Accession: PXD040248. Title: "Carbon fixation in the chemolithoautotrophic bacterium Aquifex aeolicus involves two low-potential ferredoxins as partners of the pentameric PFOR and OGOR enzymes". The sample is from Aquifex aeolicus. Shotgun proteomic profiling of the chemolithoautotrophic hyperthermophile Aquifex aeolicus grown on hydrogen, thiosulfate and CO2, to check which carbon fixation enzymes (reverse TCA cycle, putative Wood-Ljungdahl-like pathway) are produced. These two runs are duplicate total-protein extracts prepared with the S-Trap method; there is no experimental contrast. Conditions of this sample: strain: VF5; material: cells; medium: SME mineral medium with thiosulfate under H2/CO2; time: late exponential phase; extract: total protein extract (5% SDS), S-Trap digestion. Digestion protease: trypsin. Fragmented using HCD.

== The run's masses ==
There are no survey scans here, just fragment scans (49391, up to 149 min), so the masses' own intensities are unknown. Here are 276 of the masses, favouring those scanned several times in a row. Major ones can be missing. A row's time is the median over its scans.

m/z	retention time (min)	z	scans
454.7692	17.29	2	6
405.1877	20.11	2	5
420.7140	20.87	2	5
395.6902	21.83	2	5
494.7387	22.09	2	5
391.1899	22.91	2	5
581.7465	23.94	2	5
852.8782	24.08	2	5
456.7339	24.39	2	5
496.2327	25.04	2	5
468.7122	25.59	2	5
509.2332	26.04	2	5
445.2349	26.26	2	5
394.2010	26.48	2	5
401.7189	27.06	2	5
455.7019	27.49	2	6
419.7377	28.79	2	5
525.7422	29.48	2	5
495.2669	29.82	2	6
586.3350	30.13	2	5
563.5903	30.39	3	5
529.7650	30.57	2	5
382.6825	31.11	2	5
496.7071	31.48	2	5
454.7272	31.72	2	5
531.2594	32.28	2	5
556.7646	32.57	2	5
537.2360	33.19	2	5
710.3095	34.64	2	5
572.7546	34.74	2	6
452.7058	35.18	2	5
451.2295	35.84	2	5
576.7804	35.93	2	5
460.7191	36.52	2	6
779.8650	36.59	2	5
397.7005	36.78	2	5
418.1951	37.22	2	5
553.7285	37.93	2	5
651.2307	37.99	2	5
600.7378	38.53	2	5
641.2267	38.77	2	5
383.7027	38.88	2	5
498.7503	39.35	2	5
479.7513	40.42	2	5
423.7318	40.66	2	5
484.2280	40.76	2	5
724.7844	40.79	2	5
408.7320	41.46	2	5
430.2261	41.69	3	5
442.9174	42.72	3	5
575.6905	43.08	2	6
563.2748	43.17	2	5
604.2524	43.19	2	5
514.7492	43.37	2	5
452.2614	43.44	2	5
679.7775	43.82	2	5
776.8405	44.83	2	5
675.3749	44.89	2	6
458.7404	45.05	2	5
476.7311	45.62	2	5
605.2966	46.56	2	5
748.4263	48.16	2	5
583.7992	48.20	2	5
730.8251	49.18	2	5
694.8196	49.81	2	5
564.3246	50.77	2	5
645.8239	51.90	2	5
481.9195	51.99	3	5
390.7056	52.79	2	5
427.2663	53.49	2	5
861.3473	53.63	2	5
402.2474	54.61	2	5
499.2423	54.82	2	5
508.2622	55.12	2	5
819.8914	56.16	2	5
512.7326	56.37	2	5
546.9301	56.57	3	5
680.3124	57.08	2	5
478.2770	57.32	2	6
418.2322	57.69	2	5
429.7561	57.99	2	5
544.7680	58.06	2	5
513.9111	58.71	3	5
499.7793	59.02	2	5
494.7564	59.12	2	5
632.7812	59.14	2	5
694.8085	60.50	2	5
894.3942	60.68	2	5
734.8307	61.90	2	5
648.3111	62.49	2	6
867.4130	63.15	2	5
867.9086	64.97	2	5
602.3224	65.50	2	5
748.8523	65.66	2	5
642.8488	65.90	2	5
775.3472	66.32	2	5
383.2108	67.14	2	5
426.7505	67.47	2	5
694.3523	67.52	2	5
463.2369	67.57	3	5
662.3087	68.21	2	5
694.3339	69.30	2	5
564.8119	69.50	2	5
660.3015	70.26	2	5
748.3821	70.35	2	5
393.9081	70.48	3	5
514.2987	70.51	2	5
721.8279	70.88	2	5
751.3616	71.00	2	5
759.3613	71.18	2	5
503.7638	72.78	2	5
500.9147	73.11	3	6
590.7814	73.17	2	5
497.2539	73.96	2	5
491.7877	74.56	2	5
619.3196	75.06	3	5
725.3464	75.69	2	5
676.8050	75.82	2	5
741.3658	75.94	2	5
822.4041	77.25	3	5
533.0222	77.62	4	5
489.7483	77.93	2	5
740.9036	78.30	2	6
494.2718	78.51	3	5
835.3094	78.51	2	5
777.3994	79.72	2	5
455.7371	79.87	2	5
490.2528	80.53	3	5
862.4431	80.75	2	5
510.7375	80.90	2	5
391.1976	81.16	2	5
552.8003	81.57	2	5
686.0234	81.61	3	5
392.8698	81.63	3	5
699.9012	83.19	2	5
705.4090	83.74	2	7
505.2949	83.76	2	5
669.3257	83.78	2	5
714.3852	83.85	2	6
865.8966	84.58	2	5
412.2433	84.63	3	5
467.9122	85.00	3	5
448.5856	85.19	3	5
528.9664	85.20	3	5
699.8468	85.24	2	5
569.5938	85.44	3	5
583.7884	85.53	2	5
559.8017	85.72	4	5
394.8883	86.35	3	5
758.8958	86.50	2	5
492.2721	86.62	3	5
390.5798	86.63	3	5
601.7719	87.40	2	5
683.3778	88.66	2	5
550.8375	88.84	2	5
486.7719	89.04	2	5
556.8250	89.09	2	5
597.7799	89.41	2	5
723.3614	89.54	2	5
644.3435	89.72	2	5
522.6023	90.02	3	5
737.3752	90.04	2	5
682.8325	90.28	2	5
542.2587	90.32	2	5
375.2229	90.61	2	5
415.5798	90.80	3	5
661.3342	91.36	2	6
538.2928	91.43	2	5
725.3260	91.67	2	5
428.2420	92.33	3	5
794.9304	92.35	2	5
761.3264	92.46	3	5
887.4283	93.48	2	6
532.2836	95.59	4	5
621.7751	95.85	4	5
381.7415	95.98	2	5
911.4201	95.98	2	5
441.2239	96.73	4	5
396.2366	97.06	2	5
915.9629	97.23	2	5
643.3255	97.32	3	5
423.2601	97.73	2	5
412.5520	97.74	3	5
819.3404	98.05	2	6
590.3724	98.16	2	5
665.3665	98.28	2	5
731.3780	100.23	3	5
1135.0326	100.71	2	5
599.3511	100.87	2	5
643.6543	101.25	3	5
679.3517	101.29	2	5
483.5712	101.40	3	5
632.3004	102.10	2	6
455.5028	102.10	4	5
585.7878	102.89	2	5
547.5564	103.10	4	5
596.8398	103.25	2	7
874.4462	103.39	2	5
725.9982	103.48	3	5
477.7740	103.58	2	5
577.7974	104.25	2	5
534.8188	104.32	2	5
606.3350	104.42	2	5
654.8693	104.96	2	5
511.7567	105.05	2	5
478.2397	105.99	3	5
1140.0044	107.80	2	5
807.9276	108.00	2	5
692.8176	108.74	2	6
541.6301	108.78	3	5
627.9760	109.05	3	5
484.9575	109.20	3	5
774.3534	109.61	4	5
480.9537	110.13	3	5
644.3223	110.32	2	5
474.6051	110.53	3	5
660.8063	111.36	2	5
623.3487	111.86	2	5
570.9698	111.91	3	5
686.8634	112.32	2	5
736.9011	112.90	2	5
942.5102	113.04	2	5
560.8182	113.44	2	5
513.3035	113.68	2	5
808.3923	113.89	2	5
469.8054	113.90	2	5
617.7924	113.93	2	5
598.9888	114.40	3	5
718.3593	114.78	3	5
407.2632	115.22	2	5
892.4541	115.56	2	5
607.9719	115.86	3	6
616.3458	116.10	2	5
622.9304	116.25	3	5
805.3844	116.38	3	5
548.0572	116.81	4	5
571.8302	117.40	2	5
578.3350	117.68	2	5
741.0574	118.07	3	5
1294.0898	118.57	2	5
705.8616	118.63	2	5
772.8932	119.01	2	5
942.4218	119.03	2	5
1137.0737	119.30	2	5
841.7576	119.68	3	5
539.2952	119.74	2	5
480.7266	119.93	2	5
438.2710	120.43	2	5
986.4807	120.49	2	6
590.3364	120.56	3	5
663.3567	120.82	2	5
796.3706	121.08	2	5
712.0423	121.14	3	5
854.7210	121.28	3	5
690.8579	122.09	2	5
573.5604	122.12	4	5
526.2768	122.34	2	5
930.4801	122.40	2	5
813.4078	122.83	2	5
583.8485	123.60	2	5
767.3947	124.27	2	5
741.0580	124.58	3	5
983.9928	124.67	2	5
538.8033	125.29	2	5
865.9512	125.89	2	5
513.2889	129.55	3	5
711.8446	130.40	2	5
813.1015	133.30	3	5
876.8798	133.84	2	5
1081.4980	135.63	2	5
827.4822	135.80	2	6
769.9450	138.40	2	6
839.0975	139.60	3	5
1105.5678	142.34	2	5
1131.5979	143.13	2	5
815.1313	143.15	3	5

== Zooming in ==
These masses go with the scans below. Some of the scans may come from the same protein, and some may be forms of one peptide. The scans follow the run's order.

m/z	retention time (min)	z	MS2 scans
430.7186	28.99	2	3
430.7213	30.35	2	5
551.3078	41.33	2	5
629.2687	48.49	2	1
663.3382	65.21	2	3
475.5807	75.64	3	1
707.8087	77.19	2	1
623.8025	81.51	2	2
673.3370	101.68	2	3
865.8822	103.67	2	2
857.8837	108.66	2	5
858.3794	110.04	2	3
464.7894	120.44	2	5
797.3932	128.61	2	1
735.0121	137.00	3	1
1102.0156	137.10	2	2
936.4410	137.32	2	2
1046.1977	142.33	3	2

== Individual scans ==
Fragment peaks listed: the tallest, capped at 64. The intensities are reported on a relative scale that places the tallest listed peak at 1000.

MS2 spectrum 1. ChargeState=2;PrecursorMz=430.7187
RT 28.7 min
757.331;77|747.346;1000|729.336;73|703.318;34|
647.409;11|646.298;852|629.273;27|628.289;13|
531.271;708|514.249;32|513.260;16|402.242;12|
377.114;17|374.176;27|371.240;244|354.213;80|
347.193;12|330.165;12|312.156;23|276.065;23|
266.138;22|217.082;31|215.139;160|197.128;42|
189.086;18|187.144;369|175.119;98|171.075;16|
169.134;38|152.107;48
Peak labels: 175.12 = y1, 187.14 = a2, 189.09 = internal TD-CO, 197.13 = b2-H2O, 215.14 = b2, 217.08 = internal TD, 266.14 = y4++, 276.07 = internal DC[Carbamidomethyl], 312.16 = b3-H2O, 330.17 = b3, 354.21 = y3-NH3, 371.24 = y3, 374.18 = y6++, 377.11 = internal TDC[Carbamidomethyl], 513.26 = y4-H2O, 514.25 = y4-NH3, 531.27 = y4, 628.29 = y5-H2O, 629.27 = y5-NH3, 646.30 = y5, 729.34 = y6-H2O, 747.35 = y6
Interpretation: ITDC[Carbamidomethyl]PVR
Certainty: confident, 99%

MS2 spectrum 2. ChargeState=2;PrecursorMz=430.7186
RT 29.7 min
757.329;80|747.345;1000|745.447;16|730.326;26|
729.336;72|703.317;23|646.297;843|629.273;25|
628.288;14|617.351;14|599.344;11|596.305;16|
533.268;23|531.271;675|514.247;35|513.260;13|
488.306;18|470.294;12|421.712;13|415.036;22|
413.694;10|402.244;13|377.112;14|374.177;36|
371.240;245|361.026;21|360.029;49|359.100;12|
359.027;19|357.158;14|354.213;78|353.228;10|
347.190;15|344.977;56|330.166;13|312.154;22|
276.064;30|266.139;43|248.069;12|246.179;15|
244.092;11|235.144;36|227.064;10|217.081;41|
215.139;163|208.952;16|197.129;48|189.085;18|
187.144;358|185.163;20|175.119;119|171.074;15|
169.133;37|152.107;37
Same precursor as scan 1. Shared peaks include that scan's b3, y1, y3, y4, y4++, y5, y6 and y6++.
Peak labels: 175.12 = y1, 187.14 = a2, 189.09 = internal TD-CO, 197.13 = b2-H2O, 215.14 = b2, 217.08 = internal TD, 248.07 = internal DC[Carbamidomethyl]-CO, 266.14 = y4++, 276.06 = internal DC[Carbamidomethyl], 312.15 = b3-H2O, 330.17 = b3, 353.23 = y3-H2O, 354.21 = y3-NH3, 357.16 = internal C[Carbamidomethyl]PV, 359.10 = internal TDC[Carbamidomethyl]-H2O, 371.24 = y3, 374.18 = y6++, 377.11 = internal TDC[Carbamidomethyl], 421.71 = precursor-H2O++, 513.26 = y4-H2O, 514.25 = y4-NH3, 531.27 = y4, 628.29 = y5-H2O, 629.27 = y5-NH3, 646.30 = y5, 729.34 = y6-H2O, 730.33 = y6-NH3, 747.35 = y6
Interpretation: ITDC[Carbamidomethyl]PVR
Certainty: confident, 99%

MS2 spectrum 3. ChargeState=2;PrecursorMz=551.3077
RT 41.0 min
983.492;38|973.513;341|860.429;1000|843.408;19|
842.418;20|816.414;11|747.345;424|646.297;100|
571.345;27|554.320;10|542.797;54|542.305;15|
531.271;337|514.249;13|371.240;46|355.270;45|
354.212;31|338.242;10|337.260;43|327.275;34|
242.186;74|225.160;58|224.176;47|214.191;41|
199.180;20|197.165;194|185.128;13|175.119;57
Relative to scan 1, this peptide measures about 241.18 Da heavier. Shared peaks include that scan's y1, y3, y4, y5 and y6. Moved by the same mass: scan 1's b3 to 571.35 (b5 here).
Peak labels: 175.12 = y1, 214.19 = a2, 224.18 = b2-H2O, 225.16 = b2-NH3, 242.19 = b2, 327.28 = a3, 337.26 = b3-H2O, 338.24 = b3-NH3, 354.21 = y3-NH3, 355.27 = b3, 371.24 = y3, 514.25 = y4-NH3, 531.27 = y4, 542.31 = precursor-H2O++, 542.80 = precursor-NH3++, 554.32 = b5-NH3, 571.35 = b5, 646.30 = y5, 747.35 = y6, 842.42 = y7-H2O, 843.41 = y7-NH3, 860.43 = y7, 973.51 = y8
Interpretation: KIITDC[Carbamidomethyl]PVR
Certainty: confident, 99%

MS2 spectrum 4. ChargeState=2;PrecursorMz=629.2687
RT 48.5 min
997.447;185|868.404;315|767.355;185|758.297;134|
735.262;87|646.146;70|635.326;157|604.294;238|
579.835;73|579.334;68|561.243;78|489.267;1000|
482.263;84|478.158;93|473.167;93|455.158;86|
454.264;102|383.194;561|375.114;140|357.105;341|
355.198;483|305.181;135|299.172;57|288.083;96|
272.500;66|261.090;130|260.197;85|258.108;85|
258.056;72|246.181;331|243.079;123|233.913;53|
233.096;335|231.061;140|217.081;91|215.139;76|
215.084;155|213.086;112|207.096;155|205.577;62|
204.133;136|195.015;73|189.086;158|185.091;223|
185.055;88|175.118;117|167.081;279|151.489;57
Peak labels: 204.13 = y2, 233.10 = a2, 243.08 = b2-H2O, 261.09 = b2, 305.18 = y3, 473.17 = b4-H2O, 489.27 = y5, 604.29 = y6, 767.36 = y7, 868.40 = y8, 997.45 = y9
Interpretation: EMETYDPSTGK
Certainty: confident, 99%

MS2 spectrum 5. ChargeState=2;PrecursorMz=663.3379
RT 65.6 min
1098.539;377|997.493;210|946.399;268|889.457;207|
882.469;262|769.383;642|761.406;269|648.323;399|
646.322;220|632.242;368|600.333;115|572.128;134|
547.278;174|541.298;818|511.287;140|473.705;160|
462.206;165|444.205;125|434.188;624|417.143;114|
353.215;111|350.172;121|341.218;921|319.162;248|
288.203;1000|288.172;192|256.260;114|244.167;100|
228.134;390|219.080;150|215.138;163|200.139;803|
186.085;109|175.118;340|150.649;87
Peak labels: 175.12 = y1, 200.14 = a2, 228.13 = b2, 288.20 = y2, 1098.54 = y9
Interpretation: VQHSNSNRDLR
Certainty: possible, 50%

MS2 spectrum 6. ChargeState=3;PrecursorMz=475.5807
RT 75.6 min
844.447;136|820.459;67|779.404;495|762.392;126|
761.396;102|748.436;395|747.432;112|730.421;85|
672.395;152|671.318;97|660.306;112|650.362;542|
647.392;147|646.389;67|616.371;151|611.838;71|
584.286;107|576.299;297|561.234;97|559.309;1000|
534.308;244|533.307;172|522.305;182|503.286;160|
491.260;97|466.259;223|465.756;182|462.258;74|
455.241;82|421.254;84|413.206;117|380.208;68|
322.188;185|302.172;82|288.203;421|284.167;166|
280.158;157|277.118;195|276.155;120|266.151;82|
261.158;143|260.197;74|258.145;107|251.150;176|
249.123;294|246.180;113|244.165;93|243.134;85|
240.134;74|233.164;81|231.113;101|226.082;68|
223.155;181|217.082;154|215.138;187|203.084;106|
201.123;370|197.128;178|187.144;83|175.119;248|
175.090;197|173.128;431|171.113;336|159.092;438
Peak labels: nothing assigned
Interpretation: unknown

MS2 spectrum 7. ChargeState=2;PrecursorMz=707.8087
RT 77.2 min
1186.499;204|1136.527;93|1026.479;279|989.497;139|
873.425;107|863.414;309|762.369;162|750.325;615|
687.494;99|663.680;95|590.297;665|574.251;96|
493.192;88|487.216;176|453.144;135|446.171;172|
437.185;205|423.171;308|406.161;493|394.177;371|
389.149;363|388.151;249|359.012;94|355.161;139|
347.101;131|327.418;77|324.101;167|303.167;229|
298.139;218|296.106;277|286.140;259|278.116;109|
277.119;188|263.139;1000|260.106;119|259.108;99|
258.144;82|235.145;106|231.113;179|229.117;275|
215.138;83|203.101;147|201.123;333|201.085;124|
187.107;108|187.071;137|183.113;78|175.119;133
Peak labels: 201.12 = a2, 229.12 = b2, 389.15 = b3, 394.18 = y3, 437.19 = internal C[Carbamidomethyl]YL, 453.14 = internal EC[Carbamidomethyl]Y, 590.30 = y5, 750.33 = y6, 863.41 = y7, 1026.48 = y8, 1186.50 = y9
Interpretation: VEC[Carbamidomethyl]YLC[Carbamidomethyl]PVSC[Carbamidomethyl]K
Certainty: confident, 99%

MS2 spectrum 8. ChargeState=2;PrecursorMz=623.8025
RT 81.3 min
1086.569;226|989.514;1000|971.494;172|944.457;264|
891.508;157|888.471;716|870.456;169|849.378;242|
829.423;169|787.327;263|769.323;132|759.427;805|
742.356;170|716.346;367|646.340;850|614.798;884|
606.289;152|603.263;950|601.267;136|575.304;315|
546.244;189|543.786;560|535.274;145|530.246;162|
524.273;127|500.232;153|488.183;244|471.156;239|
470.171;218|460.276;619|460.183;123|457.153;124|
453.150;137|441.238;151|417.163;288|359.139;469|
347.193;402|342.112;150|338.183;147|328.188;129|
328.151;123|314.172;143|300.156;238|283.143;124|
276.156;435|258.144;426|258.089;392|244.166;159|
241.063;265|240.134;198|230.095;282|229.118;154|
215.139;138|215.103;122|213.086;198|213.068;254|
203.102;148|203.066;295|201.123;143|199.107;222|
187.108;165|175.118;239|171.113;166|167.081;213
Peak labels: 171.11 = internal PT-CO, 199.11 = internal PT, 201.12 = internal DL-CO, 229.12 = internal DL, 230.10 = a2, 258.09 = b2, 258.14 = y2-H2O, 276.16 = y2, 300.16 = internal LAD, 314.17 = internal ELA, 328.15 = internal PTE, 347.19 = y3, 359.14 = b3, 441.24 = internal PTEL, 460.18 = a4, 460.28 = y4, 470.17 = b4-H2O, 488.18 = b4, 535.27 = y10-NH3++, 543.79 = y10++, 575.30 = y5, 601.27 = b5, 614.80 = precursor-H2O++, 646.34 = y6, 759.43 = y7, 769.32 = b7-H2O, 787.33 = b7, 870.46 = y8-H2O, 888.47 = y8, 971.49 = y9-H2O, 989.51 = y9, 1086.57 = y10
Interpretation: C[Carbamidomethyl]PTELADLAEK
Certainty: confident, 99%

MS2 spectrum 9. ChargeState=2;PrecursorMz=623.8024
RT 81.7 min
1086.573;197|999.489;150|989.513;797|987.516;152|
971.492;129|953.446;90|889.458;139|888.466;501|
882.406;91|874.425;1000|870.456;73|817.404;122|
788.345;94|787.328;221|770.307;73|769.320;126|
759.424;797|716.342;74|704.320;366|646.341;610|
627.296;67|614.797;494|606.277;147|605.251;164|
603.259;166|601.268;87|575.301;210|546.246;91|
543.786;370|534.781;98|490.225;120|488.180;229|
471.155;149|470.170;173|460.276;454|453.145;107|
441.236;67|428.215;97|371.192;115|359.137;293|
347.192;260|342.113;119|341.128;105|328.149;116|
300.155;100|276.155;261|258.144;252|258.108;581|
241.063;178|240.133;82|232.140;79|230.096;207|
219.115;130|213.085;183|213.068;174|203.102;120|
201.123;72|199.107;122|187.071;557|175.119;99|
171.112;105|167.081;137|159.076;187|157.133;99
The same precursor as scan 8 and at about the same time. The peaks in common include scan 8's y4, y5, y6, y7, y8, y9, y10 and y10++.
Peak labels: 159.08 = internal AD-CO, 171.11 = internal PT-CO, 187.07 = internal AD, 199.11 = internal PT, 230.10 = a2, 258.14 = y2-H2O, 276.16 = y2, 300.16 = internal LAD, 328.15 = internal PTE, 341.13 = b3-H2O, 347.19 = y3, 359.14 = b3, 371.19 = internal ADLA, 441.24 = internal PTEL, 460.28 = y4, 470.17 = b4-H2O, 488.18 = b4, 534.78 = y10-H2O++, 543.79 = y10++, 575.30 = y5, 601.27 = b5, 614.80 = precursor-H2O++, 627.30 = internal PTELAD, 646.34 = y6, 759.42 = y7, 769.32 = b7-H2O, 787.33 = b7, 870.46 = y8-H2O, 882.41 = b8-H2O, 888.47 = y8, 953.45 = b9-H2O, 989.51 = y9, 1086.57 = y10
Interpretation: C[Carbamidomethyl]PTELADLAEK
Certainty: confident, 99%

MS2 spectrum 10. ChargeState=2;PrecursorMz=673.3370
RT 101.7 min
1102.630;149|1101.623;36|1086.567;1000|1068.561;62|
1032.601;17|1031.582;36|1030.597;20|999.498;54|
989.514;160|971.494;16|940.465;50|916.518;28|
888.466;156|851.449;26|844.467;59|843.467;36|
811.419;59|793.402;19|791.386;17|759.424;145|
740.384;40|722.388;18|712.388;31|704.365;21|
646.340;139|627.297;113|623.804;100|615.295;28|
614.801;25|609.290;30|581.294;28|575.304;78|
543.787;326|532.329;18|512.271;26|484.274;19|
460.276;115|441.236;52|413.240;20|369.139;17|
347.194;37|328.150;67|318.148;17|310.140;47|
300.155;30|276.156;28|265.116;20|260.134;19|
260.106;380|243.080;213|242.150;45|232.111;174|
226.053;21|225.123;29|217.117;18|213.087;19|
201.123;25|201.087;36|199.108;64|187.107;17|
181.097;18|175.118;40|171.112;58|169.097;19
Compared with scan 8, this peptide measures about 99.07 Da heavier. The peaks in common include that scan's y4, y5, y6, y7, y8, y9, y10 and y10++.
Peak labels: 171.11 = internal PT-CO, 181.10 = internal PT-H2O, 199.11 = internal PT, 201.09 = internal AE, 232.11 = a2, 260.11 = b2, 276.16 = y2, 300.16 = internal LAD, 310.14 = internal PTE-H2O, 328.15 = internal PTE, 347.19 = y3, 413.24 = internal LADL, 441.24 = internal PTEL, 460.28 = y4, 512.27 = internal PTELA, 543.79 = y10++, 575.30 = y5, 614.80 = y11-H2O++, 615.30 = y11-NH3++, 623.80 = y11++, 627.30 = internal PTELAD, 646.34 = y6, 759.42 = y7, 888.47 = y8, 989.51 = y9, 1068.56 = y10-H2O, 1086.57 = y10
Interpretation: VC[Carbamidomethyl]PTELADLAEK
Certainty: confident, 99%

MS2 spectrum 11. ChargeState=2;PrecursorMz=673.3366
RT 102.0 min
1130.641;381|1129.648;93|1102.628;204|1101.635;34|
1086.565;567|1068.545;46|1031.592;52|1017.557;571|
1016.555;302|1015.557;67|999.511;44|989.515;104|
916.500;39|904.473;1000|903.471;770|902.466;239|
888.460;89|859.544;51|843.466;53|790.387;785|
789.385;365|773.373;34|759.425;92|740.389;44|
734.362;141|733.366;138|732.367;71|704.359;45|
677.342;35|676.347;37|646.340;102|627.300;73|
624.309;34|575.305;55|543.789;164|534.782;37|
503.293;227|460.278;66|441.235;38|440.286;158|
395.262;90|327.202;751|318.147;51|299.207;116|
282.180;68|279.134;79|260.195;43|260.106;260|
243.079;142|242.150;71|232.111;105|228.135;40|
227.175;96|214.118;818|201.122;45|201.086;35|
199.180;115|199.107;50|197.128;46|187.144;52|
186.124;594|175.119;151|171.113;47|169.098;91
Same precursor as scan 10 and at about the same time. Recurring here: that scan's y4, y5, y6, y7, y8, y9, y10 and y10++.
Peak labels: 232.11 = a2, 260.11 = b2, 460.28 = y4, 534.78 = y10-H2O++, 543.79 = y10++, 575.31 = y5, 646.34 = y6, 759.43 = y7, 888.46 = y8, 989.52 = y9, 1068.55 = y10-H2O, 1086.57 = y10
Interpretation: VC[Carbamidomethyl]PTELADLAEK
Certainty: probable, 90%

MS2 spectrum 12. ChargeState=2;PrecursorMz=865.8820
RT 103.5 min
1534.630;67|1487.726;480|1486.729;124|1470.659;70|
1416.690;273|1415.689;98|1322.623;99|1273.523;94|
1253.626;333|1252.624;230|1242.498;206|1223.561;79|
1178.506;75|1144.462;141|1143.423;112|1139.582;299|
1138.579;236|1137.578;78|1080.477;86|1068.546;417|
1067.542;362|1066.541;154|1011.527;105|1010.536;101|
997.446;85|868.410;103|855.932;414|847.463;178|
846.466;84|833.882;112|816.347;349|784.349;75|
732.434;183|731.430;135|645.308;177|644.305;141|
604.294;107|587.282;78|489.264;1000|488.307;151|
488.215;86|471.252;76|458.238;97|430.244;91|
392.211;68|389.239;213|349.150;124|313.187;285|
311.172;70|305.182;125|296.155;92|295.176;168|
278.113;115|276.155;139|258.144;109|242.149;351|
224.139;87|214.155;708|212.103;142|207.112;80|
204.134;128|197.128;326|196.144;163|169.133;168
Compared with scan 4, this peptide measures about 473.23 Da heavier. Recurring here: that scan's y2, y3, y5, y6, y8 and y9.
Peak labels: 169.13 = a2, 197.13 = b2, 204.13 = y2, 305.18 = y3, 311.17 = b3, 392.21 = y4, 430.24 = a4, 458.24 = b4, 471.25 = y5-H2O, 488.22 = internal PNFE, 489.26 = y5, 587.28 = b5, 604.29 = y6, 784.35 = y14-CH4SO++, 816.35 = y14++, 833.88 = precursor-CH4SO++, 868.41 = y8, 997.45 = y9, 1080.48 = y10-CH4SO, 1178.51 = b10-CH4SO, 1242.50 = b10, 1273.52 = y11, 1534.63 = y13
Interpretation: VPNFEM[Oxidation]ETYDPSTGK
Certainty: confident, 99%

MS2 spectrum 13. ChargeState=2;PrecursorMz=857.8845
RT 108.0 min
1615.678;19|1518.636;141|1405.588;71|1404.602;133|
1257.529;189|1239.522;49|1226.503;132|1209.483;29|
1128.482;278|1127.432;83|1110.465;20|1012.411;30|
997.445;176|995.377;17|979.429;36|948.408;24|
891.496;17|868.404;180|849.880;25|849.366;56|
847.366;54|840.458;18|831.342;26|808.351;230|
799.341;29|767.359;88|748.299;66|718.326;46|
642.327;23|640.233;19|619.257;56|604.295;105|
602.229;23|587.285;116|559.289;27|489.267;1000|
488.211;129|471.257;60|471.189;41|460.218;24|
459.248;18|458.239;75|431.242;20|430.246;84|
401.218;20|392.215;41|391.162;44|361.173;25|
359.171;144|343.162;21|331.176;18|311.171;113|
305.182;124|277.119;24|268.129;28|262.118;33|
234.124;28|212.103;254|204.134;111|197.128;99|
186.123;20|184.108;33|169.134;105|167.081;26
Relative to scan 12, this peptide measures about 15.99 Da lighter. Recurring here: scan 12's b5, y2, y3, y4, y5, y6, y8 and y9. Shifted by that mass, divided by the ion's charge: that scan's b10 to 1226.50, y11 to 1257.53, y13 to 1518.64, y14++ to 808.35.
Peak labels: 169.13 = a2, 184.11 = internal PN-CO, 186.12 = y2-H2O, 197.13 = b2, 204.13 = y2, 212.10 = internal PN, 234.12 = internal NF-CO, 262.12 = internal NF, 277.12 = internal FE, 305.18 = y3, 311.17 = b3, 343.16 = internal PSTG, 359.17 = internal PNF, 391.16 = internal NFE, 392.22 = y4, 430.25 = a4, 458.24 = b4, 471.26 = y5-H2O, 488.21 = internal PNFE, 489.27 = y5, 559.29 = a5, 587.29 = b5, 604.30 = y6, 619.26 = internal PNFEM, 718.33 = b6, 748.30 = internal PNFEME, 767.36 = y7, 799.34 = y14-H2O++, 808.35 = y14++, 847.37 = b7, 849.37 = precursor-NH3++, 868.40 = y8, 948.41 = b8, 979.43 = y9-H2O, 997.45 = y9, 1110.47 = y10-H2O, 1128.48 = y10, 1209.48 = b10-NH3, 1226.50 = b10, 1239.52 = y11-H2O, 1257.53 = y11, 1404.60 = y12, 1518.64 = y13, 1615.68 = y14
Interpretation: VPNFEMETYDPSTGK
Certainty: confident, 99%

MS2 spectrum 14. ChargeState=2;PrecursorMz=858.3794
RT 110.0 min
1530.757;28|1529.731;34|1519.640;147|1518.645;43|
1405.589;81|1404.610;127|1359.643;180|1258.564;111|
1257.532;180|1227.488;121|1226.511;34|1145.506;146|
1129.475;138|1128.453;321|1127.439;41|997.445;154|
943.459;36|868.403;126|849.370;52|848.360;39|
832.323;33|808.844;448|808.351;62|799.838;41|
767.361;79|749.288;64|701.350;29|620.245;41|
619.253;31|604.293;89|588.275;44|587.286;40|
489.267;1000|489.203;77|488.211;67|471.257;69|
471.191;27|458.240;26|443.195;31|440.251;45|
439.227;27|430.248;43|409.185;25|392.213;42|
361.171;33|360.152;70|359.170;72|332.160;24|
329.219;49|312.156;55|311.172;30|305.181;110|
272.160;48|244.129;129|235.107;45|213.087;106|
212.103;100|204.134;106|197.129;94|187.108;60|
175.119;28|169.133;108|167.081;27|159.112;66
Compared with scan 13, the neutral mass is about 0.99 Da heavier. The peaks in common include that scan's y4, y5, y6, y7, y8, y9, y11 and y12. Shifted by that mass: scan 13's b3 to 312.16, b5 to 588.28, b7 to 848.36, b10 to 1227.49, y13 to 1519.64.
Peak labels: 169.13 = a2, 187.11 = y2-NH3, 197.13 = b2, 204.13 = y2, 213.09 = internal PN[Deamidated], 305.18 = y3, 312.16 = b3, 392.21 = y4, 471.26 = y5-H2O, 489.27 = y5, 588.28 = b5, 604.29 = y6, 767.36 = y7, 799.84 = y14-H2O++, 808.84 = y14++, 848.36 = b7, 849.37 = precursor-H2O++, 868.40 = y8, 997.45 = y9, 1227.49 = b10, 1257.53 = y11, 1404.61 = y12, 1519.64 = y13
Interpretation: VPN[Deamidated]FEMETYDPSTGK
Certainty: possible, 55%
Alternatives: VPNFEMETYDPSTGK picked at isotope +1, unlikely, 5%

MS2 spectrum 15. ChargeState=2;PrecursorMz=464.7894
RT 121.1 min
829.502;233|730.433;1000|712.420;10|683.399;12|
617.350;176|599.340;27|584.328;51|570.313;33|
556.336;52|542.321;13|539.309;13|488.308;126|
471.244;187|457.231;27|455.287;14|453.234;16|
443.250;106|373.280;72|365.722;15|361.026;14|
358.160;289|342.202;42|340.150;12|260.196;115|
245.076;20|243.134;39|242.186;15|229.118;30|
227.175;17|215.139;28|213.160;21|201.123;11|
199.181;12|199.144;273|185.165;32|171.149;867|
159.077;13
Peak labels: 171.15 = a2, 185.17 = internal VL-CO, 199.14 = b2, 199.18 = internal LL-CO, 201.12 = internal DL-CO, 213.16 = internal VL, 215.14 = internal LE-CO, 227.18 = internal LL, 229.12 = internal DL, 242.19 = y2-H2O, 243.13 = internal LE, 245.08 = internal ED, 260.20 = y2, 340.15 = internal LED-H2O, 342.20 = internal VLE, 358.16 = internal LED, 365.72 = y6++, 373.28 = y3, 457.23 = internal VLED, 471.24 = internal LEDL, 488.31 = y4, 599.34 = y5-H2O, 617.35 = y5, 712.42 = y6-H2O, 730.43 = y6, 829.50 = y7
Interpretation: VVLEDLLK
Certainty: confident, 99%

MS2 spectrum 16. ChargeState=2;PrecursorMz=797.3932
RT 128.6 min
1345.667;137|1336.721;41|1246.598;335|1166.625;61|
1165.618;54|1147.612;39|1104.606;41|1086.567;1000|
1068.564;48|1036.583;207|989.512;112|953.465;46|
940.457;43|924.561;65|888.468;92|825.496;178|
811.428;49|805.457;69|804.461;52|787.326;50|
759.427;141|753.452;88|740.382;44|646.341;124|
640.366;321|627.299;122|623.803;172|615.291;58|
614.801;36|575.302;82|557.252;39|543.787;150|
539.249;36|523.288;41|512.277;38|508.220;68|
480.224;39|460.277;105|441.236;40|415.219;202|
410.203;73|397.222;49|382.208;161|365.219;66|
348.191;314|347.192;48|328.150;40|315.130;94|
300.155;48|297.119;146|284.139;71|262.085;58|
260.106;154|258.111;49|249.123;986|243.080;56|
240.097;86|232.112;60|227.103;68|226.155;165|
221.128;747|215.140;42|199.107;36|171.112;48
Against scan 10, this peptide measures about 248.11 Da heavier. The peaks in common include scan 10's y5, y6, y7, y8, y9, y10, y10++ and y11++. Moved by the same mass: scan 10's b2 to 508.22 (b4 here).
Peak labels: 171.11 = internal PT-CO, 199.11 = internal PT, 221.13 = a2, 232.11 = internal VC[Carbamidomethyl]-CO, 249.12 = b2, 260.11 = internal VC[Carbamidomethyl], 300.16 = internal LAD, 328.15 = internal PTE, 347.19 = y3, 348.19 = b3, 415.22 = internal TELA, 441.24 = internal PTEL, 460.28 = y4, 480.22 = a4, 508.22 = b4, 543.79 = y10++, 575.30 = y5, 614.80 = y11-H2O++, 615.29 = y11-NH3++, 623.80 = y11++, 627.30 = internal PTELAD, 646.34 = y6, 759.43 = y7, 888.47 = y8, 989.51 = y9, 1068.56 = y10-H2O, 1086.57 = y10, 1246.60 = y11, 1345.67 = y12
Interpretation: TFVC[Carbamidomethyl]PTELADLAEK
Certainty: confident, 99%

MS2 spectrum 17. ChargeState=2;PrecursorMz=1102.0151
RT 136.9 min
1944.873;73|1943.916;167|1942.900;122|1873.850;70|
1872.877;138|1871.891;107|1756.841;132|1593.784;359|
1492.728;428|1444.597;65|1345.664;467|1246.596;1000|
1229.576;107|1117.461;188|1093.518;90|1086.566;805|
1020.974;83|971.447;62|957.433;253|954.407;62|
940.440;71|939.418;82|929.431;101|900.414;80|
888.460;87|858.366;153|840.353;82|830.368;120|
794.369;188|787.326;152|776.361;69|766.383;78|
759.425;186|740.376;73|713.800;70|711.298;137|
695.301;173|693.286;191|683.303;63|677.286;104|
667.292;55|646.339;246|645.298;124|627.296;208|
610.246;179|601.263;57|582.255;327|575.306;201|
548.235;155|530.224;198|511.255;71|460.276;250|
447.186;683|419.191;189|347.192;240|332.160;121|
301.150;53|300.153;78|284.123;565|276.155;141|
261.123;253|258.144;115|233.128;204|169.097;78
Against scan 16, the neutral mass is about 609.24 Da heavier. Recurring here: that scan's y4, y5, y6, y7, y8, y10, y11 and y12. Moved by the same mass: that scan's b2 to 858.37 (b7 here), b3 to 957.43 (b8 here), b4 to 1117.46 (b9 here).
Peak labels: 169.10 = internal PA, 233.13 = a2, 258.14 = y2-H2O, 261.12 = b2, 276.16 = y2, 284.12 = internal PAD, 300.15 = internal LAD, 332.16 = b3, 347.19 = y3, 419.19 = a4, 447.19 = b4, 460.28 = y4, 511.26 = internal YTFV, 548.24 = internal PADYT, 575.31 = y5, 582.26 = a5, 610.25 = b5, 627.30 = internal PTELAD, 646.34 = y6, 683.30 = a6, 693.29 = b6-H2O, 695.30 = internal PADYTF, 711.30 = b6, 759.43 = y7, 830.37 = a7, 840.35 = b7-H2O, 858.37 = b7, 888.46 = y8, 939.42 = b8-H2O, 957.43 = b8, 1086.57 = y10, 1117.46 = b9, 1229.58 = y11-NH3, 1246.60 = y11, 1345.66 = y12, 1444.60 = b12, 1492.73 = y13, 1593.78 = y14, 1756.84 = y15, 1942.90 = y17, 1943.92 = y17 M+1
Interpretation: YPADYTFVC[Carbamidomethyl]PTELADLAEK
Certainty: confident, 99%

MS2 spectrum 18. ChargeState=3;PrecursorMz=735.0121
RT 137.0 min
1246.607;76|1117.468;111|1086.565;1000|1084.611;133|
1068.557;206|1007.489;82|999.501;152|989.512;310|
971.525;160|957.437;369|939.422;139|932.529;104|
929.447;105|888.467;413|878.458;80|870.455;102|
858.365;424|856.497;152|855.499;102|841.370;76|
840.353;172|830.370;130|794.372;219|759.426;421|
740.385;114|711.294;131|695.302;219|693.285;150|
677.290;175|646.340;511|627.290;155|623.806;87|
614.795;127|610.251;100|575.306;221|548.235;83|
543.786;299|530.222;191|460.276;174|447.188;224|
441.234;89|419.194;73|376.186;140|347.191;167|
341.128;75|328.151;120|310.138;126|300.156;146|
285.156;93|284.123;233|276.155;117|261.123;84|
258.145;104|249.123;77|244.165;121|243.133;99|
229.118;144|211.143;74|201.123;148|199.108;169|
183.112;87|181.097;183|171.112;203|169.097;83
The same neutral mass as scan 17, at another charge and at about the same time. Shared peaks include scan 17's y3, y4, y5, y6, y7, y8, y10 and y11.
Peak labels: 169.10 = internal PA, 171.11 = internal PT-CO, 181.10 = internal PT-H2O, 199.11 = internal PT, 201.12 = internal DL-CO, 229.12 = internal DL, 243.13 = internal EL, 249.12 = internal TF, 258.15 = y2-H2O, 261.12 = b2, 276.16 = y2, 284.12 = internal PAD, 300.16 = internal LAD, 310.14 = internal PTE-H2O, 328.15 = internal PTE, 347.19 = y3, 419.19 = a4, 441.23 = internal PTEL, 447.19 = b4, 460.28 = y4, 543.79 = y10++, 548.24 = internal PADYT, 575.31 = y5, 610.25 = b5, 614.80 = y11-H2O++, 623.81 = y11++, 646.34 = y6, 693.29 = b6-H2O, 695.30 = internal PADYTF, 711.29 = b6, 759.43 = y7, 830.37 = a7, 840.35 = b7-H2O, 858.37 = b7, 870.46 = y8-H2O, 888.47 = y8, 929.45 = a8, 939.42 = b8-H2O, 957.44 = b8, 989.51 = y9, 1068.56 = y10-H2O, 1086.57 = y10, 1117.47 = b9, 1246.61 = y11
Interpretation: YPADYTFVC[Carbamidomethyl]PTELADLAEK
Certainty: confident, 98%

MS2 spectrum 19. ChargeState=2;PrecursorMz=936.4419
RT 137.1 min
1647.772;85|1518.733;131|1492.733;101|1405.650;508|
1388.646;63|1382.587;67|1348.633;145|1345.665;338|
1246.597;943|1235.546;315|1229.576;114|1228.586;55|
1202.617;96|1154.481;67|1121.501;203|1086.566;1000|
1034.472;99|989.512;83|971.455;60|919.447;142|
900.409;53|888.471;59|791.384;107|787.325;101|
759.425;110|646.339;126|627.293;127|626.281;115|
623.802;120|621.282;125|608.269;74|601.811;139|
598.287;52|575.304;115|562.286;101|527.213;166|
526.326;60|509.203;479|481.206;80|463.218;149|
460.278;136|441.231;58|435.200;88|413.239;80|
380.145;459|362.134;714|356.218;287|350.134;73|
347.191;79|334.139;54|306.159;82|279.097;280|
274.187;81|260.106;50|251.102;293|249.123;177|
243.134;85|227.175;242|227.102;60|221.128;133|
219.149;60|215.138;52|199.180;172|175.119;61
Against scan 16, the neutral mass is about 278.10 Da heavier. Recurring here: scan 16's y6, y7, y8, y9, y10, y11, y11++ and y12. Shifted by that mass: scan 16's b2 to 527.21 (b4 here), b3 to 626.28 (b5 here).
Peak labels: 215.14 = internal EL-CO, 221.13 = internal TF-CO, 243.13 = internal EL, 249.12 = internal TF, 251.10 = a2, 260.11 = internal VC[Carbamidomethyl], 279.10 = b2, 347.19 = y3, 362.13 = b3-H2O, 380.15 = b3, 413.24 = internal LADL, 441.23 = internal PTEL, 460.28 = y4, 509.20 = b4-H2O, 527.21 = b4, 575.30 = y5, 598.29 = a5, 608.27 = b5-H2O, 623.80 = y11++, 626.28 = b5, 627.29 = internal PTELAD, 646.34 = y6, 759.43 = y7, 888.47 = y8, 989.51 = y9, 1086.57 = y10, 1228.59 = y11-H2O, 1229.58 = y11-NH3, 1246.60 = y11, 1345.67 = y12, 1492.73 = y13
Interpretation: DYTFVC[Carbamidomethyl]PTELADLAEK
Certainty: confident, 99%

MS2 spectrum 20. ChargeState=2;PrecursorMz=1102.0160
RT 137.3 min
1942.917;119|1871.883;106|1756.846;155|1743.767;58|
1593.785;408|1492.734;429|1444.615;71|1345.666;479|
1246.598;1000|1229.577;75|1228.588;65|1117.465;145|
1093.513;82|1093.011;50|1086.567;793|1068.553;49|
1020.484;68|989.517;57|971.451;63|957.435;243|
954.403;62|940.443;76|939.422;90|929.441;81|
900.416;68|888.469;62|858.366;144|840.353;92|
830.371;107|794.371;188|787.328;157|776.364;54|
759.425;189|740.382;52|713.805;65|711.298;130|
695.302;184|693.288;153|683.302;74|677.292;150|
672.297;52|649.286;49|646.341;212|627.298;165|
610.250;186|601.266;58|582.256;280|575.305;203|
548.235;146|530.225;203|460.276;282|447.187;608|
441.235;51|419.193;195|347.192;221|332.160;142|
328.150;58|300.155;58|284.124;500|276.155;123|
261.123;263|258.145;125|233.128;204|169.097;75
Same precursor as scan 17 and at about the same time. The peaks in common include that scan's y8, y10, y11, y12, y13, y14, y15 and y17.
Peak labels: 169.10 = internal PA, 233.13 = a2, 258.15 = y2-H2O, 261.12 = b2, 276.16 = y2, 284.12 = internal PAD, 300.16 = internal LAD, 328.15 = internal PTE, 332.16 = b3, 347.19 = y3, 419.19 = a4, 441.24 = internal PTEL, 447.19 = b4, 460.28 = y4, 548.24 = internal PADYT, 575.31 = y5, 582.26 = a5, 610.25 = b5, 627.30 = internal PTELAD, 646.34 = y6, 683.30 = a6, 693.29 = b6-H2O, 695.30 = internal PADYTF, 711.30 = b6, 759.43 = y7, 830.37 = a7, 840.35 = b7-H2O, 858.37 = b7, 888.47 = y8, 929.44 = a8, 939.42 = b8-H2O, 957.44 = b8, 989.52 = y9, 1020.48 = y18++, 1068.55 = y10-H2O, 1086.57 = y10, 1093.01 = precursor-H2O++, 1093.51 = precursor-NH3++, 1117.47 = b9, 1228.59 = y11-H2O, 1229.58 = y11-NH3, 1246.60 = y11, 1345.67 = y12, 1444.62 = b12, 1492.73 = y13, 1593.79 = y14, 1743.77 = b15, 1756.85 = y15, 1871.88 = y16, 1942.92 = y17
Interpretation: YPADYTFVC[Carbamidomethyl]PTELADLAEK
Certainty: confident, 99%

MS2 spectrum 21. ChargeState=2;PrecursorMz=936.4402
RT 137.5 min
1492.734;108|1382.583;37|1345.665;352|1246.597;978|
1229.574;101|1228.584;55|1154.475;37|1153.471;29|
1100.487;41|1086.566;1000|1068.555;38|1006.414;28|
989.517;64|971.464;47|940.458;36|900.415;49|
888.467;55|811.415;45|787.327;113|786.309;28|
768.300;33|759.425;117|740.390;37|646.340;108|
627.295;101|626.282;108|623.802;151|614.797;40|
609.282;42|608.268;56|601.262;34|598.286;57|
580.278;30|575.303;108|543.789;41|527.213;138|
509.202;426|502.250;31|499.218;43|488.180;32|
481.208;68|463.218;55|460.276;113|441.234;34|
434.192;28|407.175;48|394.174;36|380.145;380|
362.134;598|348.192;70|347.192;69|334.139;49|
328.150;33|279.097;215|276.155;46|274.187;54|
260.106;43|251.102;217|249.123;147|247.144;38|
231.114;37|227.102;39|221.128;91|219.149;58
Same precursor as scan 19 and at about the same time. Recurring here: that scan's y7, y8, y9, y10, y11, y11++, y12 and y13.
Peak labels: 219.15 = internal FV-CO, 221.13 = internal TF-CO, 231.11 = internal TF-H2O, 247.14 = internal FV, 249.12 = internal TF, 251.10 = a2, 260.11 = internal VC[Carbamidomethyl], 276.16 = y2, 279.10 = b2, 328.15 = internal PTE, 347.19 = y3, 348.19 = internal TFV, 362.13 = b3-H2O, 380.15 = b3, 407.18 = internal FVC[Carbamidomethyl], 441.23 = internal PTEL, 460.28 = y4, 488.18 = internal C[Carbamidomethyl]PTE, 499.22 = a4, 509.20 = b4-H2O, 527.21 = b4, 543.79 = y10++, 575.30 = y5, 598.29 = a5, 608.27 = b5-H2O, 614.80 = y11-H2O++, 623.80 = y11++, 626.28 = b5, 627.30 = internal PTELAD, 646.34 = y6, 759.43 = y7, 768.30 = b6-H2O, 786.31 = b6, 888.47 = y8, 989.52 = y9, 1068.56 = y10-H2O, 1086.57 = y10, 1228.58 = y11-H2O, 1229.57 = y11-NH3, 1246.60 = y11, 1345.67 = y12, 1492.73 = y13
Interpretation: DYTFVC[Carbamidomethyl]PTELADLAEK
Certainty: confident, 99%

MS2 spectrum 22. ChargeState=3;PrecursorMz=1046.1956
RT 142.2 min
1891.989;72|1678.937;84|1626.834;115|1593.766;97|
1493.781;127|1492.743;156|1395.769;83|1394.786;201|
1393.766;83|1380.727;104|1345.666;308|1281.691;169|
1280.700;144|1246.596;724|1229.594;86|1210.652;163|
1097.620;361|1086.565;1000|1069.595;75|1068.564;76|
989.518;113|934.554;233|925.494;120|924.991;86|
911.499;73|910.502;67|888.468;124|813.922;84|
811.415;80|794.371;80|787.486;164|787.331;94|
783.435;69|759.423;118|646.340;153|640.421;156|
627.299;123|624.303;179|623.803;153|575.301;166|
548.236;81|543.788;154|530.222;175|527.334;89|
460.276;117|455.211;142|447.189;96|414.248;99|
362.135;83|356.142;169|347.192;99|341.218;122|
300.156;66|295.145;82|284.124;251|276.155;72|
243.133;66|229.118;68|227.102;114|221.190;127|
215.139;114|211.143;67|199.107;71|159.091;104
Relative to scan 20, this peptide measures about 933.55 Da heavier. The peaks in common include that scan's y6, y7, y8, y9, y10, y11, y12 and y13. Moved by the same mass: scan 20's b4 to 1380.73 (b11 here).
Peak labels: 159.09 = Imm-W, 199.11 = internal PT, 215.14 = internal EL-CO, 229.12 = internal DL, 243.13 = internal EL, 276.16 = y2, 284.12 = internal PAD, 295.15 = internal FF, 300.16 = internal LAD, 347.19 = y3, 414.25 = b3, 447.19 = internal YPAD, 460.28 = y4, 527.33 = b4, 543.79 = y10++, 548.24 = internal PADYT, 575.30 = y5, 623.80 = y11++, 624.30 = y11++ M+1, 627.30 = internal PTELAD, 640.42 = b5, 646.34 = y6, 759.42 = y7, 787.49 = b6, 813.92 = b13-H2O++, 888.47 = y8, 934.55 = b7, 989.52 = y9, 1068.56 = y10-H2O, 1086.57 = y10, 1097.62 = b8, 1246.60 = y11, 1345.67 = y12, 1380.73 = b11, 1492.74 = y13, 1626.83 = b13-H2O
Interpretation: KWVILFFYPADYTFVC[Carbamidomethyl]PTELADLAEK
Certainty: confident, 99%

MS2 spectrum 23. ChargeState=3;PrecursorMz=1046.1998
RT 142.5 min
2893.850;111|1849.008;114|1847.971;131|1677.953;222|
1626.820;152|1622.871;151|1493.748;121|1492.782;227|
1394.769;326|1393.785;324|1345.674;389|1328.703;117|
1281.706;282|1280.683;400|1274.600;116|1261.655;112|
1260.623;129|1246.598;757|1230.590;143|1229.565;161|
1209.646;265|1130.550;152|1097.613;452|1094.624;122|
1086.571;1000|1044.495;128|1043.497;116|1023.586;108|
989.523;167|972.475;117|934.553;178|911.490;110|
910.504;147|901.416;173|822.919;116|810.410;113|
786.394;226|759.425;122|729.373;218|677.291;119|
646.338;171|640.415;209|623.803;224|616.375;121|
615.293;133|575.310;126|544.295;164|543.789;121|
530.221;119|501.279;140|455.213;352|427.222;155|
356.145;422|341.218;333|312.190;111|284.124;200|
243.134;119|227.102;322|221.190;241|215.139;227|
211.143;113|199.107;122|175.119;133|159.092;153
The same precursor as scan 22 and at about the same time. Recurring here: scan 22's y6, y7, y9, y10, y10++, y11, y11++ and y12.
Peak labels: 159.09 = Imm-W, 284.12 = internal PAD, 543.79 = y10++, 544.30 = y10++ M+1, 575.31 = y5, 615.29 = y11-NH3++, 623.80 = y11++, 640.42 = b5, 646.34 = y6, 759.43 = y7, 822.92 = b13++, 934.55 = b7, 972.48 = y9-NH3, 989.52 = y9, 1086.57 = y10, 1097.61 = b8, 1229.57 = y11-NH3, 1246.60 = y11, 1345.67 = y12, 1626.82 = b13-H2O
Interpretation: KWVILFFYPADYTFVC[Carbamidomethyl]PTELADLAEK
Certainty: probable, 90%

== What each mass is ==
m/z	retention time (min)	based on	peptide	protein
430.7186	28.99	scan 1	ITDC[Carbamidomethyl]PVR	ahpC1
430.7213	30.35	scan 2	ITDC[Carbamidomethyl]PVR	ahpC1
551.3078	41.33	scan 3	KIITDC[Carbamidomethyl]PVR	ahpC1
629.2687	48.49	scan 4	EMETYDPSTGK	ahpC1
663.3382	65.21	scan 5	VQHSNSNRDLR (uncertain)	-
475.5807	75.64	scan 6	unknown	-
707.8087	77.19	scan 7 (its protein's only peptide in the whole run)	VEC[Carbamidomethyl]YLC[Carbamidomethyl]PVSC[Carbamidomethyl]K	Uncharacterized protein (O67713) (rests on one peptide)
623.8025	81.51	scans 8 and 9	C[Carbamidomethyl]PTELADLAEK	ahpC1
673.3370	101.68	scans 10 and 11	VC[Carbamidomethyl]PTELADLAEK	ahpC1
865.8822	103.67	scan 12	VPNFEM[Oxidation]ETYDPSTGK	ahpC1
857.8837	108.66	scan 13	VPNFEMETYDPSTGK	ahpC1
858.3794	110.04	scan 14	VPN[Deamidated]FEMETYDPSTGK (uncertain)	ahpC1, if the peptide is right
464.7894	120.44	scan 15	VVLEDLLK	ahpC1
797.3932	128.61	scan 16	TFVC[Carbamidomethyl]PTELADLAEK	ahpC1
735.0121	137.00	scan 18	YPADYTFVC[Carbamidomethyl]PTELADLAEK	ahpC1
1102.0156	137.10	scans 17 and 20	YPADYTFVC[Carbamidomethyl]PTELADLAEK	ahpC1
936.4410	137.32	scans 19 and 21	DYTFVC[Carbamidomethyl]PTELADLAEK	ahpC1
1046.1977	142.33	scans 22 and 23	KWVILFFYPADYTFVC[Carbamidomethyl]PTELADLAEK	ahpC1

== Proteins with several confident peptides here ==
- Scans 1, 2, 3, 4, 8, 9, 10, 11, 12, 13, 15, 16, 17, 18, 19, 20, 21, 22 and 23: 11 peptides of Alkyl hydroperoxide reductase C (ahpC1, O66779). These scans cover residues 9-17, 22-36, 40-47 and 50-75 of its 211 residues. Scan 14 may belong here too.